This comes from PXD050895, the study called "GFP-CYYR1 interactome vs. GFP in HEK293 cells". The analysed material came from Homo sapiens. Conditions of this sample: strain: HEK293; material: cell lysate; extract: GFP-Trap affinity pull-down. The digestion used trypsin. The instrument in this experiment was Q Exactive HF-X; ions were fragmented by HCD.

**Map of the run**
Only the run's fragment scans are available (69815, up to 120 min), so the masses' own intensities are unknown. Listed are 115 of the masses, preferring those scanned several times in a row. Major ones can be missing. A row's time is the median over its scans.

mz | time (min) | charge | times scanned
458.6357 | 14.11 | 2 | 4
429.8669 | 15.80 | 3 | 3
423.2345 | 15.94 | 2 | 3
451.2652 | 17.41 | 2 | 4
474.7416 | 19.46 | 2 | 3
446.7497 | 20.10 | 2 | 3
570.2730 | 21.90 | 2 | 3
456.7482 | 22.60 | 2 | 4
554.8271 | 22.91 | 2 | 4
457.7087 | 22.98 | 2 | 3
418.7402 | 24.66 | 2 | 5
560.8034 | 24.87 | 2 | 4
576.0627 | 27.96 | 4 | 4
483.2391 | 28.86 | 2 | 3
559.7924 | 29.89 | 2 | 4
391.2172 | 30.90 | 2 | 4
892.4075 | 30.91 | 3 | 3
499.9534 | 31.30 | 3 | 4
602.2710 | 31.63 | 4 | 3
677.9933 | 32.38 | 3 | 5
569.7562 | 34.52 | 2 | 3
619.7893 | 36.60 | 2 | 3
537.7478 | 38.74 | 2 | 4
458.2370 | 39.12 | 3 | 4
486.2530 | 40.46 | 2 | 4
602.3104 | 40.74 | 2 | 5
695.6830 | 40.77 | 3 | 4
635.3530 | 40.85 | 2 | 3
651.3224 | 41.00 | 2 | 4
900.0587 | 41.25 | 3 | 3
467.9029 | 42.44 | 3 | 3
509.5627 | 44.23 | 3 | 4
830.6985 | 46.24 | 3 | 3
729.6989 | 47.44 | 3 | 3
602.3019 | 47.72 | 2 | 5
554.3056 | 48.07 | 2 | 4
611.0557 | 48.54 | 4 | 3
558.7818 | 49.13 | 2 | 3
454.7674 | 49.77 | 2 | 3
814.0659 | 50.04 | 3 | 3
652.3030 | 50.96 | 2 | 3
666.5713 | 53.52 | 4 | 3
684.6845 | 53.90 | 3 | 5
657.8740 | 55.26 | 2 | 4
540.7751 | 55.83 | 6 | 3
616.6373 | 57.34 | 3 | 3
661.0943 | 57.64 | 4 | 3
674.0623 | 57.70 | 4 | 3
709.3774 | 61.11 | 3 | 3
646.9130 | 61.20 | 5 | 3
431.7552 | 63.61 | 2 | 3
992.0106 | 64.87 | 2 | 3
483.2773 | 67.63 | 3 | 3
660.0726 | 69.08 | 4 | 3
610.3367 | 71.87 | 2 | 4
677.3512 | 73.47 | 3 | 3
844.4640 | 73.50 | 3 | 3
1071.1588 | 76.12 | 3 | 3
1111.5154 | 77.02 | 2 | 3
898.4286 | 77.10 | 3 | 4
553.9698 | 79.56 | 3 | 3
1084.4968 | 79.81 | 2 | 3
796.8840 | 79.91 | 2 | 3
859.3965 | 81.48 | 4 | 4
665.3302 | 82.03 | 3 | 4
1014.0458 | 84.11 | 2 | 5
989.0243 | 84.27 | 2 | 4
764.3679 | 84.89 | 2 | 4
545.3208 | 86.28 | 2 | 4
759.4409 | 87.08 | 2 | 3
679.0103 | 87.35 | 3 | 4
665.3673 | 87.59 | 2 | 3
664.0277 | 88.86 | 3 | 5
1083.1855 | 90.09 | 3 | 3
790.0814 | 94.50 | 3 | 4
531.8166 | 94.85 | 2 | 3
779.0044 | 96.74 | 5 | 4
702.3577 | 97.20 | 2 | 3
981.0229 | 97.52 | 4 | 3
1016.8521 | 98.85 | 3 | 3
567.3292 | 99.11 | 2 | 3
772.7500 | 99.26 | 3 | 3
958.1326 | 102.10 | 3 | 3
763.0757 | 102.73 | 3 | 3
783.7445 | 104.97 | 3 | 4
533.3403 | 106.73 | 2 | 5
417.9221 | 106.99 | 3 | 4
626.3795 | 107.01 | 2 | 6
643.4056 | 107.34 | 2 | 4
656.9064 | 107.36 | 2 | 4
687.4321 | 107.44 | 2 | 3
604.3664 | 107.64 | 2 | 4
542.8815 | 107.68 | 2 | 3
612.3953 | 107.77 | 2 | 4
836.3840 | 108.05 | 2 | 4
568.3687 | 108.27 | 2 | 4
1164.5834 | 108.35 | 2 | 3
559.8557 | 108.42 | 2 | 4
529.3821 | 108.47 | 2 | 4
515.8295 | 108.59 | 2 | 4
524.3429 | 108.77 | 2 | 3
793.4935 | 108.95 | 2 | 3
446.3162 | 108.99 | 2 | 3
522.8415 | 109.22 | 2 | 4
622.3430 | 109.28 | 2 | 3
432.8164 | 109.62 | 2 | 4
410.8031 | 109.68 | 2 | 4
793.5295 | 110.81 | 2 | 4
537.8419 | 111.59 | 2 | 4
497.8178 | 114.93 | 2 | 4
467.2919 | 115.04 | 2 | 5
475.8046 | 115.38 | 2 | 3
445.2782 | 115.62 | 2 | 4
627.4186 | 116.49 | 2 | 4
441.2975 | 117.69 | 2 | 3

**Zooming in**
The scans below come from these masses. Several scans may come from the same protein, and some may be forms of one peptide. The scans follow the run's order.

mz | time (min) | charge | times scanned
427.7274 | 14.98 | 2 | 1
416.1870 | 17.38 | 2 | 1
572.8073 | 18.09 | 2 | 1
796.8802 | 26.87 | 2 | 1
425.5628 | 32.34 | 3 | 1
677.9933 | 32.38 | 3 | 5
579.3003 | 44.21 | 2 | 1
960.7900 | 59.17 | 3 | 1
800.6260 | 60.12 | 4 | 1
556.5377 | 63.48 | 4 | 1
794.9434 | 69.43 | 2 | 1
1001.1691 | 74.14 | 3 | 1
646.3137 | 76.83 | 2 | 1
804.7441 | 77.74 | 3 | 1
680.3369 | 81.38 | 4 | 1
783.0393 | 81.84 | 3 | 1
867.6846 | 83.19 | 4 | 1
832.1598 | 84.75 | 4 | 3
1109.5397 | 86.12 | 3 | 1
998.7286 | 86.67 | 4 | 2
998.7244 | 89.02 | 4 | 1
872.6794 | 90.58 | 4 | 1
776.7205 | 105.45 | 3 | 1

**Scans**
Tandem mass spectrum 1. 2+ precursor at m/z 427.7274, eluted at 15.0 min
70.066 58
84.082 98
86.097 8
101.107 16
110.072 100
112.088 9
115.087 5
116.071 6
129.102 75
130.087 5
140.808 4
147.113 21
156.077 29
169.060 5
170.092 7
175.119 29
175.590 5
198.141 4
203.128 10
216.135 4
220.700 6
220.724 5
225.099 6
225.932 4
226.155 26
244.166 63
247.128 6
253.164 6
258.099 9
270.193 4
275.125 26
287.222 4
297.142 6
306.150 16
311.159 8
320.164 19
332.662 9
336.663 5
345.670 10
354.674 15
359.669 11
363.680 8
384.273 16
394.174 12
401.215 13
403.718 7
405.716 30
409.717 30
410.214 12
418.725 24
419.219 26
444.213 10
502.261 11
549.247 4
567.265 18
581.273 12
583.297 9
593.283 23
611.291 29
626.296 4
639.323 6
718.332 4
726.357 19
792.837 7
Likeliest peptide: KSHTPER
Assignment confidence: fairly confident, 95%
Ion assignments:
Imm-P	70.066
Imm-K-NH3	84.082
a1+	101.107
Imm-H	110.072
Imm-R-NH3	112.088
y1+	175.119
b2+	216.135
y5-H2O++	311.159
y5++	320.164
y6-H2O++	354.674
y6++	363.680
y3+	401.215
p-H2O++	418.725
p-NH3++	419.219
y4+	502.261
y5+	639.323
y6+	726.357

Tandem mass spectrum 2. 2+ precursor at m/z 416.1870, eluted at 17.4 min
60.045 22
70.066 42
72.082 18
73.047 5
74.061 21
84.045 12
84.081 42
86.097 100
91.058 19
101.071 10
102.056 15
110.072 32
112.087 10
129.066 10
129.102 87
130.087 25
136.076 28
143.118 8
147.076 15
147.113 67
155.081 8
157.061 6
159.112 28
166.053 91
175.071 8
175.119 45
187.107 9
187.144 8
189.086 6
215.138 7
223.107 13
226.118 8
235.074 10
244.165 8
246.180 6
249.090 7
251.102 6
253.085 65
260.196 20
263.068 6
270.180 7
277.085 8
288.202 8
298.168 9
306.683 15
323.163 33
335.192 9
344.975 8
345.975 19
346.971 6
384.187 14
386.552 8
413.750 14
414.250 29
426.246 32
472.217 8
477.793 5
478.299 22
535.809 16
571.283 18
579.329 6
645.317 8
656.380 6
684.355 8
Likeliest peptide: M[+15.9949]EEPGPR
Assignment confidence: fairly confident, 90%
Ion assignments:
Imm-P	70.066
Imm-E-H2O	84.045
Imm-E	102.056
Imm-R-NH3	112.087
y1+	175.119
a2+	249.090
b2+	277.085
p-CH4SO++	384.187
y4+	426.246

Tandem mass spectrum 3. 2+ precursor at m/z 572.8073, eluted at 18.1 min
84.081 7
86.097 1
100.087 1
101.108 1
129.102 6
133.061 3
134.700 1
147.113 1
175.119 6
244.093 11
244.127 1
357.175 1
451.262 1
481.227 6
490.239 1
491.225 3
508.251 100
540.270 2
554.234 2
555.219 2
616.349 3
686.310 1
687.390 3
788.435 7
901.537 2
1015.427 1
Likeliest peptide: DQITAGNAARK
Assignment confidence: confident, 99%
Ion assignments:
Imm-K-NH3	84.081
Imm-L/I	86.097
Imm-K	101.108
y1-H2O+	129.102
y1+	147.113
b2+	244.093
b3+	357.175
y9++	451.262
y6+	616.349
y7+	687.390
y8+	788.435

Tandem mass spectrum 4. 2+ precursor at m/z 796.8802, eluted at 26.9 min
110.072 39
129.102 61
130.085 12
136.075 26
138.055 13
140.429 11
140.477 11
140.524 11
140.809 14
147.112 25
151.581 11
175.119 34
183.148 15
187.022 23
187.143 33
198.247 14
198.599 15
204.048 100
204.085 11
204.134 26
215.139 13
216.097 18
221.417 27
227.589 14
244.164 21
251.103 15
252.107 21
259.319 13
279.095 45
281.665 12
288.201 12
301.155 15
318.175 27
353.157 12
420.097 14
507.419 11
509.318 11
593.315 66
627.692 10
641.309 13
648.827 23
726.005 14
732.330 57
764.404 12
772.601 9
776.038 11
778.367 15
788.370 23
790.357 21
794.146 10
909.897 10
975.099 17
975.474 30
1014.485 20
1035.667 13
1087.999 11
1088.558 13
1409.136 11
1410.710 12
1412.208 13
Likeliest peptide: YDEPLGKNDGSVNGK
Assignment confidence: confident, 99%
Ion assignments:
y1-H2O+	129.102
y1-NH3+	130.085
Imm-Y	136.075
y1+	147.112
y2+	204.134
a2+	251.103
b2+	279.095
y3-NH3+	301.155
y3+	318.175
y12++	593.315
y13-H2O++	648.827
p-NH3++	788.370
y8+	790.357
y10+	975.474
y11+	1088.558

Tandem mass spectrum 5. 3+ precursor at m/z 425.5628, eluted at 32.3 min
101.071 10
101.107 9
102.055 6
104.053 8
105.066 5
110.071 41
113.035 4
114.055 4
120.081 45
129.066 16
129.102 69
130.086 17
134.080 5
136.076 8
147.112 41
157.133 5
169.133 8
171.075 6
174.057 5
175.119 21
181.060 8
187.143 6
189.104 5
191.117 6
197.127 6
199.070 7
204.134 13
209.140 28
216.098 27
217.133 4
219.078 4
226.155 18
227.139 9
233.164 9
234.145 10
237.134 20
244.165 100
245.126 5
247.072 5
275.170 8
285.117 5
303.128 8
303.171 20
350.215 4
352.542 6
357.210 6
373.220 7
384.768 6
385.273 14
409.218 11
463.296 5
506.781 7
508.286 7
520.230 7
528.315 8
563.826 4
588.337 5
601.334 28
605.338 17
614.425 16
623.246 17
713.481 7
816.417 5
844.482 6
Likeliest peptide: TNSQPFKLDPK
Assignment confidence: confident, 99%
Ion assignments:
Imm-Q	101.071
Imm-K	101.107
Imm-F	120.081
y1-H2O+	129.102
y1-NH3+	130.086
y1+	147.112
b2-NH3+	199.070
b2+	216.098
y2-H2O+	226.155
y2-NH3+	227.139
y2+	244.165
b3-H2O+	285.117
b3+	303.128
internal-KLD	357.210
internal-PFK	373.220
internal-PFKLD	601.334

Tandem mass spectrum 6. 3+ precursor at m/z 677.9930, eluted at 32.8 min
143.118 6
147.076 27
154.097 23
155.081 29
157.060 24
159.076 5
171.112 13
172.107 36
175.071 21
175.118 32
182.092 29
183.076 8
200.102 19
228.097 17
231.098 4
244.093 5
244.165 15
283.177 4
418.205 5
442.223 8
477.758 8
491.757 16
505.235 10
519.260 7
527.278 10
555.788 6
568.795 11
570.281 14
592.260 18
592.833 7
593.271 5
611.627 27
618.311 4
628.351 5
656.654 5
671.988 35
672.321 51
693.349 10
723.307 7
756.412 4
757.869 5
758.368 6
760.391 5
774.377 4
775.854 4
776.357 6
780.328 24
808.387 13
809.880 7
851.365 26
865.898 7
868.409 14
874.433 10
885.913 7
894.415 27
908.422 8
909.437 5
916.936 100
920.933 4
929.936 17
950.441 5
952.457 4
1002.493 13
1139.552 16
Likeliest peptide: no reliable match

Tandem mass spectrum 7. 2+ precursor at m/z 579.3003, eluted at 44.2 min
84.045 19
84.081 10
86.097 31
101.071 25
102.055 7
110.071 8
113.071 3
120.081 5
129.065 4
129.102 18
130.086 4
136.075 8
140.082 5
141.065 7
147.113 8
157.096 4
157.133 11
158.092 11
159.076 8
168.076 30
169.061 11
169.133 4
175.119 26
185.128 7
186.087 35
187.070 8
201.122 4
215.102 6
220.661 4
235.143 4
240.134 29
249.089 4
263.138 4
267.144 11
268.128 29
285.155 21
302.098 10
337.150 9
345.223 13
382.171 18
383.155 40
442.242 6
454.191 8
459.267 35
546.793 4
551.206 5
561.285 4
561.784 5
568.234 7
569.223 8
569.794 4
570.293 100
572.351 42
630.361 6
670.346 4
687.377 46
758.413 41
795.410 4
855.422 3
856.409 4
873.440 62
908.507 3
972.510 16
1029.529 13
Likeliest peptide: QGVDADINGLR
Assignment confidence: confident, 99%
Ion assignments:
Imm-Q-NH3	84.045
Imm-L/I	86.097
a1+	101.071
internal-GV-CO	129.102
internal-GV	157.096
a2+	158.092
internal-DA-CO	159.076
b2-H2O+	168.076
b2-NH3+	169.061
y1+	175.119
b2+	186.087
internal-DA	187.070
internal-VD	215.102
b3-H2O+	267.144
b3-NH3+	268.128
b3+	285.155
internal-DAD	302.098
y3+	345.223
b4-H2O+	382.171
b4-NH3+	383.155
y4-NH3+	442.242
b5-NH3+	454.191
y4+	459.267
b6-H2O+	568.234
b6-NH3+	569.223
p-H2O++	570.293
y5+	572.351
y6-NH3+	670.346
y6+	687.377
y7+	758.413
y8-H2O+	855.422
y8-NH3+	856.409
y8+	873.440
y9+	972.510
y10+	1029.529

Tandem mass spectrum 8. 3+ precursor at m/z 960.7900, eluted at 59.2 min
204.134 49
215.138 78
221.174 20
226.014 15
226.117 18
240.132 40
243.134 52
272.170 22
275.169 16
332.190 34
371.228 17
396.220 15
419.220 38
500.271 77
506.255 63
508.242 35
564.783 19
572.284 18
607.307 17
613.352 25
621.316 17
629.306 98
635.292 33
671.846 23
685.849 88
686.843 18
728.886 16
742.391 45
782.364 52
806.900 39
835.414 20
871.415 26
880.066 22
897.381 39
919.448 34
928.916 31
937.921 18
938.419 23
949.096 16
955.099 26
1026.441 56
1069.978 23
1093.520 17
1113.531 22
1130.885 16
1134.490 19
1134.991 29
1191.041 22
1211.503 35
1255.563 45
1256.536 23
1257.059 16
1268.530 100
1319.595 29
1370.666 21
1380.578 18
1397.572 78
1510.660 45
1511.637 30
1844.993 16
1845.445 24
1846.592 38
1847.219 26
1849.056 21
Likeliest peptide: LEKEIETYHNLLEGGQEDFESSGAGK
Assignment confidence: confident, 99%
Ion assignments:
y2+	204.134
a2+	215.138
b2+	243.134
y3+	275.169
y4+	332.190
b3+	371.228
y5+	419.220
b4+	500.271
y6+	506.255
b9++	572.284
b5+	613.352
b10++	629.306
y7+	635.292
b11++	685.849
b6+	742.391
y8+	782.364
b13++	806.900
b14++	835.414
y9+	897.381
b16-NH3++	919.448
y18-H2O++	928.916
y18++	937.921
y18++ isotope	938.419
p-NH3+++	955.099
y10+	1026.441
y20++	1069.978
y21++	1134.490
y21++ isotope	1134.991
y22++	1191.041
y12+	1211.503
y23++	1255.563
y13+	1268.530
y24++	1319.595
b11+	1370.666
y14+	1397.572
y15+	1510.660

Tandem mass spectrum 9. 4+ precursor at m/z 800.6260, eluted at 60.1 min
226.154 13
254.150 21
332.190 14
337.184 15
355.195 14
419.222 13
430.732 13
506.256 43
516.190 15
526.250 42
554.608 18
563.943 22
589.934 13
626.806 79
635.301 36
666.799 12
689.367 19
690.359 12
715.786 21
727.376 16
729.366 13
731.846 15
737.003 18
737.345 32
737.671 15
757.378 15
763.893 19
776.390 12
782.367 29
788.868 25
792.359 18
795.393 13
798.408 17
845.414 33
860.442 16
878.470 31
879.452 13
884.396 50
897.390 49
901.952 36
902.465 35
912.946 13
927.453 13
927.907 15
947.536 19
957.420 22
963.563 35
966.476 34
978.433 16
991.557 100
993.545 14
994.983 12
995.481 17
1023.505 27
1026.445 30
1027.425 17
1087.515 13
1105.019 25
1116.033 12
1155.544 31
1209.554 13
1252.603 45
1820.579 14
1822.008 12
Relative to scan 8, the neutral mass is about 319.13 Da heavier. Recurring here: scan 8's y4+, y5+, y6+, y7+, y8+, y9+ and y10+. Shifted by that mass, divided by the ion's charge: scan 8's b3+ to 690.359 (b5+ here), b9++ to 731.846 (b11++ here), b10++ to 788.868 (b12++ here), b11++ to 845.414 (b13++ here), b13++ to 966.476 (b15++ here).
Likeliest peptide: M[+31.9898]RLEKEIETYHNLLEGGQEDFESSGAGK
Assignment confidence: fairly confident, 85%
Ion assignments:
y4+	332.190
y5+	419.222
y6+	506.256
b12+++	526.250
b13+++	563.943
y7+	635.301
b5+	690.359
b11++	731.846
y8+	782.367
b12++	788.868
b13++	845.414
y9+	897.390
b14++	901.952
b15++	966.476
b16++	994.983
b16++ isotope	995.481
b17++	1023.505
y10+	1026.445
b18++	1087.515
b20++	1209.554

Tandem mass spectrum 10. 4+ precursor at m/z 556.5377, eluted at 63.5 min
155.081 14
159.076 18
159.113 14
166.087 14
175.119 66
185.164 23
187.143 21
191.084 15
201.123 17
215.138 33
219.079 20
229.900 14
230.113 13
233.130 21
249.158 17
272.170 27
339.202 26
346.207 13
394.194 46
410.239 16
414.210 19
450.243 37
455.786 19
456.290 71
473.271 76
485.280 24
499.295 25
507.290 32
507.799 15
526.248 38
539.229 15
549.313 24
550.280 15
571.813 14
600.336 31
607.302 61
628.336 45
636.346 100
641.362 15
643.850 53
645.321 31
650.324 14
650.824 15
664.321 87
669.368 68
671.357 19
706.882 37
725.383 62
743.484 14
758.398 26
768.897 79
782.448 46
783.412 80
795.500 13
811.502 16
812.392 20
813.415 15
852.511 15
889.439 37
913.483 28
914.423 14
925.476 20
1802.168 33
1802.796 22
Likeliest peptide: YLHLAREDTNNLFSVQFR
Assignment confidence: confident, 99%
Ion assignments:
y1+	175.119
a2+	249.158
b3+	414.210
y3+	450.243
y4+	549.313
b9++	550.280
b10++	607.302
y5+	636.346
b11++	664.321
y6+	783.412

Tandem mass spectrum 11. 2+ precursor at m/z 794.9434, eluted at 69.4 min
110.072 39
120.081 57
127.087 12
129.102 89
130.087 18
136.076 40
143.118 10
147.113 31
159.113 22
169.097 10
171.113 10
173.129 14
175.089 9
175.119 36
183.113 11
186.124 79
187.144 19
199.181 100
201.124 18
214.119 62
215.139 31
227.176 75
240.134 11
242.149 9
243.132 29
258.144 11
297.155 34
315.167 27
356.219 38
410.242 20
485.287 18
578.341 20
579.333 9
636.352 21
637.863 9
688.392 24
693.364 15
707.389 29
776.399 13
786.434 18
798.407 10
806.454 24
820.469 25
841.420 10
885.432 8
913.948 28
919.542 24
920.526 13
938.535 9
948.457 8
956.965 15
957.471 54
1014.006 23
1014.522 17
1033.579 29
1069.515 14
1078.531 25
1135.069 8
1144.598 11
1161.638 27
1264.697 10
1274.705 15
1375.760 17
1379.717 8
Likeliest peptide: NVTLQNIIDRFQK
Assignment confidence: confident, 99%
Ion assignments:
Imm-F	120.081
y1-H2O+	129.102
y1-NH3+	130.087
y1+	147.113
a2+	186.124
b2+	214.119
y2-NH3+	258.144
b3-H2O+	297.155
b3+	315.167
b4-H2O+	410.242
y4+	578.341
y10++	637.863
y11++	688.392
y5+	693.364
p-NH3++	786.434
y6+	806.454
y7+	919.542
y8+	1033.579
y9-NH3+	1144.598
y9+	1161.638
y11+	1375.760

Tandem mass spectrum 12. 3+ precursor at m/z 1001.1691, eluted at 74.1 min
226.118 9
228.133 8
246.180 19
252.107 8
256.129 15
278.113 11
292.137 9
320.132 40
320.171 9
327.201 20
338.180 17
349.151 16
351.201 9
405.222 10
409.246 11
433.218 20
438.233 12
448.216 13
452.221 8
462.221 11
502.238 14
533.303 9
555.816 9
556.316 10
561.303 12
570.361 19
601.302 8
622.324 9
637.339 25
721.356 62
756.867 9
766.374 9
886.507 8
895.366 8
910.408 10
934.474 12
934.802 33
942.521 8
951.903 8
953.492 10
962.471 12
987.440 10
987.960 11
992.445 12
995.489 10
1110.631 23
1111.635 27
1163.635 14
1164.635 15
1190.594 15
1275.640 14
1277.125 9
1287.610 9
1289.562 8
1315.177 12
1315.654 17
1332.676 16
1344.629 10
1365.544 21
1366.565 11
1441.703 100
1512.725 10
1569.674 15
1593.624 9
Likeliest peptide: LSHNGIFTLYSYRDPNTIETLQSFGK
Assignment confidence: tentative, 60%
Ion assignments:
b3-H2O+	320.171
b3+	338.180
y3+	351.201
y4+	438.233
b4+	452.221
b6+	622.324
p-NH3+++	995.489
y20++	1190.594
y22++	1275.640
y23++	1332.676
Apparently also in the isolation window: VLNYAPGPLDTDMQQLAR (2+), giving b3+ 327.201, b5+ 561.303, y8+ 962.471, y13+ 1441.703

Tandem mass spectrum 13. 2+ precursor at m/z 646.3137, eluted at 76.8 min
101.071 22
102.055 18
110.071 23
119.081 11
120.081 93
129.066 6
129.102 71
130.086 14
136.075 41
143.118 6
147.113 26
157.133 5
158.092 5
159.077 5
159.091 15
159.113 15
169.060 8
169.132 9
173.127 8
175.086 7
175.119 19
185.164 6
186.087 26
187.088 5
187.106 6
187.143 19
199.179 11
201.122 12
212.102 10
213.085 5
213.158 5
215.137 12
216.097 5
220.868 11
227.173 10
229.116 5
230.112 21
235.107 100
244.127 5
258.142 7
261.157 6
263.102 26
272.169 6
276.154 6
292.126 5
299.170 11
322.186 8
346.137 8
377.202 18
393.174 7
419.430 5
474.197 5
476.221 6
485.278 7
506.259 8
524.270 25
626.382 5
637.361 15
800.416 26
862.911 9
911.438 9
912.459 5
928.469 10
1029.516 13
Likeliest peptide: DFTQYIFTEK
Assignment confidence: confident, 99%
Ion assignments:
Imm-Q	101.071
Imm-E	102.055
Imm-F	120.081
y1-H2O+	129.102
y1-NH3+	130.086
Imm-Y	136.075
y1+	147.113
internal-TQ-H2O	212.102
internal-TQ	230.112
a2+	235.107
y2-H2O+	258.142
internal-IF	261.157
b2+	263.102
y2+	276.154
internal-QY	292.126
b3-H2O+	346.137
y3+	377.202
internal-TQY	393.174
b4-H2O+	474.197
y4-H2O+	506.259
y4+	524.270
y5+	637.361
y6+	800.416
y7-NH3+	911.438
y7+	928.469
y8+	1029.516

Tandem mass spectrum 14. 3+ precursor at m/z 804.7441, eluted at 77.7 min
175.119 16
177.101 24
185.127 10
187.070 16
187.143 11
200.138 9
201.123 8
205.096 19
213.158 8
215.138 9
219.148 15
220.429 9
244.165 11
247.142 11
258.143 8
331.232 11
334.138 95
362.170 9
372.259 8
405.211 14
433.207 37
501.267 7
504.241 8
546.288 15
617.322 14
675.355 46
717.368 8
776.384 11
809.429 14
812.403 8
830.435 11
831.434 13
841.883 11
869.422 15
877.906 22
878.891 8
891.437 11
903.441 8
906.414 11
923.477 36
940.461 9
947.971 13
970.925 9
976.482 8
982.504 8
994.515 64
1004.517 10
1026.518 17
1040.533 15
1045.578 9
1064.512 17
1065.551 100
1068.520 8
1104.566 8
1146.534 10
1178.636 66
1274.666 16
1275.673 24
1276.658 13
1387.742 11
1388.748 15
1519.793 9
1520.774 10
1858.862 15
Likeliest peptide: GFEALIEREWLQAGHPFQQR
Assignment confidence: confident, 99%
Ion assignments:
y1+	175.119
a2+	177.101
b2+	205.096
b3+	334.138
y5+	675.355
y6+	812.403
y7+	869.422
y14++	891.437
y8+	940.461
y15++	947.971
b17-H2O++	982.504
y16++	1004.517
y9+	1068.520
y18++	1104.566

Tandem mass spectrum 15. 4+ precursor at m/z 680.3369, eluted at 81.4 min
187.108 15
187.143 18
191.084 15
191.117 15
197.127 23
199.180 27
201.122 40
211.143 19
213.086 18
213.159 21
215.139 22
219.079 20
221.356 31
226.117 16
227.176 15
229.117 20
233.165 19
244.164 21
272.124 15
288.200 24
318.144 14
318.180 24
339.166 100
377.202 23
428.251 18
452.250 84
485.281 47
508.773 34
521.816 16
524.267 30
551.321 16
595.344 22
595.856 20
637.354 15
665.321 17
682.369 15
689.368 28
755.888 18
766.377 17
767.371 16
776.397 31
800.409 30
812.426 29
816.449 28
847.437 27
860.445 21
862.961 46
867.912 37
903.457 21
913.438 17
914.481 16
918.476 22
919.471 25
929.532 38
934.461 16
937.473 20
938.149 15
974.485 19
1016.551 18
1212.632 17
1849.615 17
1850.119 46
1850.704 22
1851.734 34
Against scan 13, the neutral mass is about 1426.71 Da heavier. Shared peaks include scan 13's y3+, y4+, y5+ and y6+.
Likeliest peptide: IKETMYFAPSMKDFTQYIFTEK
Assignment confidence: fairly confident, 90%
Ion assignments:
y3+	377.202
y4+	524.267
y5+	637.354
b6+	766.377
y12-NH3++	767.371
y6+	800.409
y14++	867.912
y15++	903.457
b7+	913.438

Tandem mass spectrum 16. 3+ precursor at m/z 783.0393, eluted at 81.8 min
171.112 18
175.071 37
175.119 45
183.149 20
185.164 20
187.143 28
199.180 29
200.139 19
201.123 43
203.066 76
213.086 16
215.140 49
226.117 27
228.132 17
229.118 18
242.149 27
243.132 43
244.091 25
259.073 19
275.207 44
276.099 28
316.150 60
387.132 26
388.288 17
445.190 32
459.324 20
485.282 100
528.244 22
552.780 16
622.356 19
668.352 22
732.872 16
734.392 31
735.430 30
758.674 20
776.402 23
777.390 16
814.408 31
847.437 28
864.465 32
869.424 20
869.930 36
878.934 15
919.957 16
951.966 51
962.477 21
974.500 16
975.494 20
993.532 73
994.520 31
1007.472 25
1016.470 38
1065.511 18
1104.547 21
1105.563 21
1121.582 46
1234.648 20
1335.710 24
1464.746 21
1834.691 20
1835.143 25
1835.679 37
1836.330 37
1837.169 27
Likeliest peptide: SDLEM[+15.9949]QYETLQEELM[+31.9898]ALKK
Assignment confidence: fairly confident, 90%
Ion assignments:
a2+	175.071
internal-DL-CO	201.123
b2+	203.066
internal-DL	229.118
internal-LQ	242.149
internal-LE	243.132
y2+	275.207
internal-M[+15.9949]Q	276.099
b3+	316.150
y3+	388.288
b4+	445.190
y4+	459.324
y9-NH3++	552.780
y5+	622.356
y11++	668.352
y12++	732.872
y6+	735.430
y13++	814.408
y7-NH3+	847.437
y7+	864.465
y14-H2O++	869.424
y14-NH3++	869.930
y15-CH4SO++	919.957
y15++	951.966
y8-H2O+	975.494
y8+	993.532
y16-H2O++	1007.472
y16++	1016.470
y9-NH3+	1104.547
y9+	1121.582
y10+	1234.648
y11+	1335.710
y12+	1464.746

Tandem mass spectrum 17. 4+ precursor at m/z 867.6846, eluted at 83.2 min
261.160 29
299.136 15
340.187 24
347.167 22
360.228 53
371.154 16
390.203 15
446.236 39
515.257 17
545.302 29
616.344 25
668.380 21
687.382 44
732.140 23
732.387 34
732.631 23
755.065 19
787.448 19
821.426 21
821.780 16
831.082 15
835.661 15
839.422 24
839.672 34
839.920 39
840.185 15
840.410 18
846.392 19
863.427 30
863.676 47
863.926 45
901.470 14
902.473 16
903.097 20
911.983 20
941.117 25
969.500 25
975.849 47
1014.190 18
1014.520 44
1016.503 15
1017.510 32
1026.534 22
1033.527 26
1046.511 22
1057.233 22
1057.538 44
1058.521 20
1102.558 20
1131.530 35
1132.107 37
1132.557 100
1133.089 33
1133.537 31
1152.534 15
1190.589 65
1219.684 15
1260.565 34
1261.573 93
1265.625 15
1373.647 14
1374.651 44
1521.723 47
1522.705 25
Likeliest peptide: [+42.0106]-AGQEDPVQREIHQDWANREYIEIITSSIK
Assignment confidence: fairly confident, 90%
Ion assignments:
b3+	299.136
y28++++	839.422
y28++++ isotope	839.672
y28++++ 2nd isotope	839.920
p-NH3++++	863.427
p-NH3++++ isotope	863.676
p-NH3++++ 2nd isotope	863.926
b22+++	903.097
y15++	911.983
y16++	969.500
y24+++	975.849
y25+++	1014.190
y25+++ isotope	1014.520
y17++	1033.527
b10+	1152.534
b11+	1265.625
Apparently also in the isolation window: VIFLEDDDVAAVVDGR (2+), giving y3+ 347.167, b3+ 360.228, y4+ 446.236, y6+ 616.344, y7+ 687.382, y9+ 901.470, y10+ 1016.503, b9+ 1046.511, y11+ 1131.530

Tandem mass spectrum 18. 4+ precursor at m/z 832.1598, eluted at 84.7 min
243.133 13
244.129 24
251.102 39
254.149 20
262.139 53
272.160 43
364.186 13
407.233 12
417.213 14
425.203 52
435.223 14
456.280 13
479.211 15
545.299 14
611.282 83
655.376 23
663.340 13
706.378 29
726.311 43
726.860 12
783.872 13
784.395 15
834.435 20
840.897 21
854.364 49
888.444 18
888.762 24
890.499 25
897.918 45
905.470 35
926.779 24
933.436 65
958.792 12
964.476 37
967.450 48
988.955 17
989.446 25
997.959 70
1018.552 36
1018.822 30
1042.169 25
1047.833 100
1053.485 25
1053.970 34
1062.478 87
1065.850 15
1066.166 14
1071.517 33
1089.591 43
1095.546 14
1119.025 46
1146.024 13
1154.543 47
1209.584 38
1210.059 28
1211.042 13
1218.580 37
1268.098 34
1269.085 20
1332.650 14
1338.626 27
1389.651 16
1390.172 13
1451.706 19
Likeliest peptide: LASYLDKVQALEEANNDLENKIQDWYDK
Assignment confidence: confident, 99%
Ion assignments:
internal-LE	243.133
y2-H2O+	244.129
internal-SY	251.102
b3-H2O+	254.149
y2+	262.139
b3+	272.160
internal-SYL	364.186
b4-H2O+	417.213
y3+	425.203
b4+	435.223
internal-LDKV	456.280
internal-SYLD	479.211
b10++	545.299
y4+	611.282
b6+	663.340
y5+	726.311
y12++	783.872
y13++	840.897
y6+	854.364
y22+++	888.444
b8+	890.499
y14++	897.918
y23+++	926.779
y15++	933.436
y24+++	964.476
y7+	967.450
y16-H2O++	988.955
y16-NH3++	989.446
y16++	997.959
b9+	1018.552
y25+++	1018.822
y26+++	1047.833
y17-H2O++	1053.485
y17-NH3++	1053.970
y17++	1062.478
y27+++	1071.517
b10+	1089.591
y8+	1095.546
y18++	1119.025
y19-NH3++	1146.024
y19++	1154.543
y9+	1209.584
y20-NH3++	1210.059
y20++	1218.580
y21++	1268.098
y10+	1338.626
y23++	1389.651
y11+	1451.706

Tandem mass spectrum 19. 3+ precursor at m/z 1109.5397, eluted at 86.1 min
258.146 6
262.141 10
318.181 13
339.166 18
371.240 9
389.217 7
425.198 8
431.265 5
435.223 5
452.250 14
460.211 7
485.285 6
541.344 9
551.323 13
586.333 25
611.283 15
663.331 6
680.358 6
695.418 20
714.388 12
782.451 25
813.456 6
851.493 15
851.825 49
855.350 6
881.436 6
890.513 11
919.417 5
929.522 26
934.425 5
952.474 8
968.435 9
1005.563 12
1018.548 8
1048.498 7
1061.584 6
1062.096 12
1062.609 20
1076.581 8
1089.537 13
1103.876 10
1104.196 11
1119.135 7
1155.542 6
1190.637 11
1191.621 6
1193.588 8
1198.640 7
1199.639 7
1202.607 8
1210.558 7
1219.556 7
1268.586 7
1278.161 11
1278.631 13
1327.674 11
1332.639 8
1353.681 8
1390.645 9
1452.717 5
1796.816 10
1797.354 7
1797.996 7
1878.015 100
Compared with scan 18, this peptide measures about 0.99 Da heavier. The peaks in common include that scan's b4+, b6+, b8+, b9+, y2+, y3+ and y4+. Moved by the same mass, divided by the ion's charge: scan 18's y6+ to 855.350, y7+ to 968.435, y9+ to 1210.558, y11+ to 1452.717, y21++ to 1268.586.
Likeliest peptide: LASYLDKVQALEEANNDLENKIQ[+0.9840]DWYDK
Assignment confidence: fairly confident, 85%
Ion assignments:
y2+	262.141
y3+	425.198
b4+	435.223
y4+	611.283
b6+	663.331
y6+	855.350
b8+	890.513
y7+	968.435
b9+	1018.548
p-NH3+++	1103.876
y9+	1210.558
y21++	1268.586
y22++	1332.639
y11+	1452.717

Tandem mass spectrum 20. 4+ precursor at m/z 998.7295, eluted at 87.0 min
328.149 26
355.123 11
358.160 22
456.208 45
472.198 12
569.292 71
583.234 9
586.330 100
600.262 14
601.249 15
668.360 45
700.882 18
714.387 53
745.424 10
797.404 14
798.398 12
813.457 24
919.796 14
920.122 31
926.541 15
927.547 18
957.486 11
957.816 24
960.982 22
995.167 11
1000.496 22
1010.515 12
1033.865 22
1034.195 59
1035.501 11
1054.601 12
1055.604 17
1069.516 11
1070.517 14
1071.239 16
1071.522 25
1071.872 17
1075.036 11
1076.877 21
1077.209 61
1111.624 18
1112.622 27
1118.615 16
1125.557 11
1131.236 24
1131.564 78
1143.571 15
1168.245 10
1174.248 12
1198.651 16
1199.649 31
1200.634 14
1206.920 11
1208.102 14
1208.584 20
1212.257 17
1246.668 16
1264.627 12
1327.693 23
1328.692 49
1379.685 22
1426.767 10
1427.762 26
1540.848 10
Likeliest peptide: DIENQYETQITQ[+0.9840]IEHEVSSSGQEVQSSAKEVTQLR
Assignment confidence: tentative, 50%
Other contenders: DIENQYETQ[+0.9840]ITQIEHEVSSSGQEVQSSAKEVTQLR [doubtful, 20%]; DIENQYETQITQIEHEVSSSGQEVQSSAKEVTQLR as its M+1 isotope [doubtful, 10%]; DIENQ[+0.9840]YETQITQIEHEVSSSGQEVQSSAKEVTQLR [doubtful, 10%]
Ion assignments, assuming the first:
b3+	358.160
b4+	472.198
b5-NH3+	583.234
b5+	600.262
y6+	745.424
y25+++	920.122
y8-H2O+	926.541
y26+++	957.816
y18++	960.982
y27+++	1000.496
y19++	1010.515
y28+++	1034.195
y20++	1075.036
y29+++	1077.209
y10+	1118.615
y30+++	1131.564
y21++	1143.571
y31+++	1174.248
y22++	1208.102
y32+++	1212.257
y11+	1246.668
y23++	1264.627
y12-NH3+	1328.692
y25++	1379.685

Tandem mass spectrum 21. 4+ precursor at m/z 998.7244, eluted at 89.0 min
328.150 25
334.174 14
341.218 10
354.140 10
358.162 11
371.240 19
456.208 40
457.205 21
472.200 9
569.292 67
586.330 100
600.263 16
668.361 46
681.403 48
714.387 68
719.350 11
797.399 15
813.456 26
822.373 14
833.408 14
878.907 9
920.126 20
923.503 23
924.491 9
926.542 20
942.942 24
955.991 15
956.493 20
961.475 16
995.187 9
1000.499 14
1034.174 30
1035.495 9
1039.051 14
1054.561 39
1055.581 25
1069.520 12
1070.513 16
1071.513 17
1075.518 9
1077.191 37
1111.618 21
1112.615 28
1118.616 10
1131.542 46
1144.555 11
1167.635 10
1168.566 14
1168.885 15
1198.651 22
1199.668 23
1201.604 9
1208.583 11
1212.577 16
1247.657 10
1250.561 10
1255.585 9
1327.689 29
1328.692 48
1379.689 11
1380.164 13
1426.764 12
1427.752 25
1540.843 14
Likeliest peptide: DIENQYETQITQIEHEVSSSGQEVQ[+0.9840]SSAKEVTQLR
Assignment confidence: leaning, 80%
Ion assignments:
b3+	358.162
b4+	472.200
b5+	600.263
y25+++	920.126
y8-H2O+	926.542
y18++	961.475
y27+++	1000.499
y28+++	1034.174
b18-H2O++	1070.513
y20++	1075.518
y29+++	1077.191
y10+	1118.616
y30+++	1131.542
y22++	1208.583
y11+	1247.657
b22-NH3++	1250.561
y12-H2O+	1328.692
y25++	1379.689

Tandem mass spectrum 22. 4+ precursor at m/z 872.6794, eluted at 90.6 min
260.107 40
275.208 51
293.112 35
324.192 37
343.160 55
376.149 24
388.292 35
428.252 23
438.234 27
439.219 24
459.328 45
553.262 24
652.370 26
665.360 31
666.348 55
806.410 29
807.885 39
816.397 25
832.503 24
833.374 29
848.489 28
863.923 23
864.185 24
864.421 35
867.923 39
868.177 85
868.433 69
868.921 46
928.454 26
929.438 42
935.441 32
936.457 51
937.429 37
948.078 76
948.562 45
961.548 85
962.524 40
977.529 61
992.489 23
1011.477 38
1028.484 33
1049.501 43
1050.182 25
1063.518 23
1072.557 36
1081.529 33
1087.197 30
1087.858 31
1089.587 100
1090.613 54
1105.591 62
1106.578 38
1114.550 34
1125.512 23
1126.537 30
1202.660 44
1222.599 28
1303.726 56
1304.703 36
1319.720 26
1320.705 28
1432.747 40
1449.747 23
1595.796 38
Likeliest peptide: QVLDNLTMEKSDLEMQ[+0.9840]YETLQEELM[+15.9949]ALKK
Assignment confidence: doubtful, 30%
Other contenders: QVLDNLTMEKSDLEM[+15.9949]Q[+0.9840]YETLQEELMALKK [doubtful, 30%]; QVLDNLTMEKSDLEM[+15.9949]QYETLQEELMALKK as its M+1 isotope [doubtful, 25%]
Ion assignments, assuming the first:
y2+	275.208
b3-NH3+	324.192
internal-LDN	343.160
y3+	388.292
b4-H2O+	438.234
b4-NH3+	439.219
y4+	459.328
b5-NH3+	553.262
b6-H2O+	665.360
b6-NH3+	666.348
y13++	806.410
y7+	848.489
p-H2O++++	868.177
p-H2O++++ isotope	868.433
y15++	936.457
y8+	977.529
y25+++	1011.477
y9+	1105.591
y20++	1222.599
y11+	1319.720

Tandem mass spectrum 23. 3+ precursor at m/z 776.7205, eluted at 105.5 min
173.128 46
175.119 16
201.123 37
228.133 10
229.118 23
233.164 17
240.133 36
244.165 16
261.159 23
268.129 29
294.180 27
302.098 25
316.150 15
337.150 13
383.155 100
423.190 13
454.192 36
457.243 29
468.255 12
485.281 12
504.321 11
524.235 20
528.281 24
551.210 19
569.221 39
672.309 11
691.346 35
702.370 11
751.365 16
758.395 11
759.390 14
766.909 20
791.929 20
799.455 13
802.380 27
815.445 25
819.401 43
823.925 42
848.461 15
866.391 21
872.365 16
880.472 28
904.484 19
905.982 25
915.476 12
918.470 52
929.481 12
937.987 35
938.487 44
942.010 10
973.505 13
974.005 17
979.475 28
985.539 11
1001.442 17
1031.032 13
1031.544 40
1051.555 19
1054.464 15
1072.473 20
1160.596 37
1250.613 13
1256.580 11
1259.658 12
Likeliest peptide: [-17.0265]-QGVDADINGLRQVLDNLTM[+15.9949]EK
Assignment confidence: confident, 99%
Ion assignments:
a3+	240.133
b3+	268.129
internal-DAD	302.098
b4+	383.155
y3+	423.190
b5+	454.192
y4+	524.235
b6-H2O+	551.210
b6+	569.221
y6+	751.365
y13-NH3++	758.395
y13++	766.909
y14-CH4SO++	791.929
y14++	823.925
y7+	866.391
y15++	880.472
y16-CH4SO++	905.982
y8-CH4SO+	915.476
y16-NH3++	929.481
y16++	937.987
y16++ isotope	938.487
y17++	973.505
y17++ isotope	974.005
y8+	979.475
b12+	1250.613
Apparently also in the isolation window: TVDLQDAEEAVELVQYAYFK (3+), giving b2+ 201.123, y2+ 294.180, b3+ 316.150, y3+ 457.243, y4+ 528.281, y5+ 691.346, y6+ 819.401, y7+ 918.470, b9+ 1001.442, b10+ 1072.473, y9+ 1160.596, y10+ 1259.658

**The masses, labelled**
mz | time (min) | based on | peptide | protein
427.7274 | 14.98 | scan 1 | KSHTPER | MID1 (or a close relative)
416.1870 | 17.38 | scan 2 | M[+15.9949]EEPGPR | MRNIP
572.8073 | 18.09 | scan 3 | DQITAGNAARK | PAICS
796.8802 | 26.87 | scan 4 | YDEPLGKNDGSVNGK | TBCB
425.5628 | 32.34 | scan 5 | TNSQPFKLDPK | MID1 (or a close relative)
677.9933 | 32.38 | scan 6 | unlabelled | -
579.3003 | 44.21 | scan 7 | QGVDADINGLR | KRT9 (or a close relative), a contaminant
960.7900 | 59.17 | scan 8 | LEKEIETYHNLLEGGQEDFESSGAGK | KRT9 (or a close relative), a contaminant
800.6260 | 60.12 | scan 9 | M[+31.9898]RLEKEIETYHNLLEGGQEDFESSGAGK | KRT9 (or a close relative), a contaminant
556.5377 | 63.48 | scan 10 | YLHLAREDTNNLFSVQFR | PITRM1
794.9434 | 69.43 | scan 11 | NVTLQNIIDRFQK | MID1 (or a close relative)
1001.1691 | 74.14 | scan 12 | LSHNGIFTLYSYRDPNTIETLQSFGK (uncertain) | PITRM1, if the peptide is right
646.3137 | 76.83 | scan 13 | DFTQYIFTEK | NAF1
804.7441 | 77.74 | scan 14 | GFEALIEREWLQAGHPFQQR | MTMR9
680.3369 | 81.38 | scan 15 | IKETMYFAPSMKDFTQYIFTEK | NAF1
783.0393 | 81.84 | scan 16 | SDLEM[+15.9949]QYETLQEELM[+31.9898]ALKK | KRT9 (or a close relative), a contaminant
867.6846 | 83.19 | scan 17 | [+42.0106]-AGQEDPVQREIHQDWANREYIEIITSSIK | BRK1
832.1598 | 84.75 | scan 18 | LASYLDKVQALEEANNDLENKIQDWYDK | KRT9 (or a close relative), a contaminant
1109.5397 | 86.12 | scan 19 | LASYLDKVQALEEANNDLENKIQ[+0.9840]DWYDK | KRT9 (or a close relative), a contaminant
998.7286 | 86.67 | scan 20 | DIENQYETQITQ[+0.9840]IEHEVSSSGQEVQSSAKEVTQLR (modification uncertain) | KRT9 (or a close relative), a contaminant
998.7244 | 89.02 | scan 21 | DIENQYETQITQIEHEVSSSGQEVQ[+0.9840]SSAKEVTQLR (uncertain) | KRT9 (or a close relative), a contaminant, if the peptide is right
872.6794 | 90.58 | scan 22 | QVLDNLTMEKSDLEMQ[+0.9840]YETLQEELM[+15.9949]ALKK (modification uncertain) | KRT9 (or a close relative), a contaminant
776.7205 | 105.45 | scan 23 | [-17.0265]-QGVDADINGLRQVLDNLTM[+15.9949]EK | KRT9 (or a close relative), a contaminant

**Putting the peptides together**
- Scans 1, 5 and 11: 3 peptides of E3 ubiquitin-protein ligase Midline-1 (MID1, O15344). These scans cover residues 76-88, 481-491 and 515-521 of its 667 residues. Each could also come from a close relative.
- Scans 7, 8, 9, 16, 18, 19, 20, 22 and 23: 8 peptides of Keratin, type I cytoskeletal 9 (KRT9, P35527), a common contaminant. These scans cover residues 164-191, 251-290, 340-374 and 445-472 of its 623 residues. Scan 21 may belong here too.
- Scans 13 and 15: 2 peptides of H/ACA ribonucleoprotein complex non-core subunit NAF1 (NAF1, Q96HR8). These scans cover residues 269-290 of its 494 residues.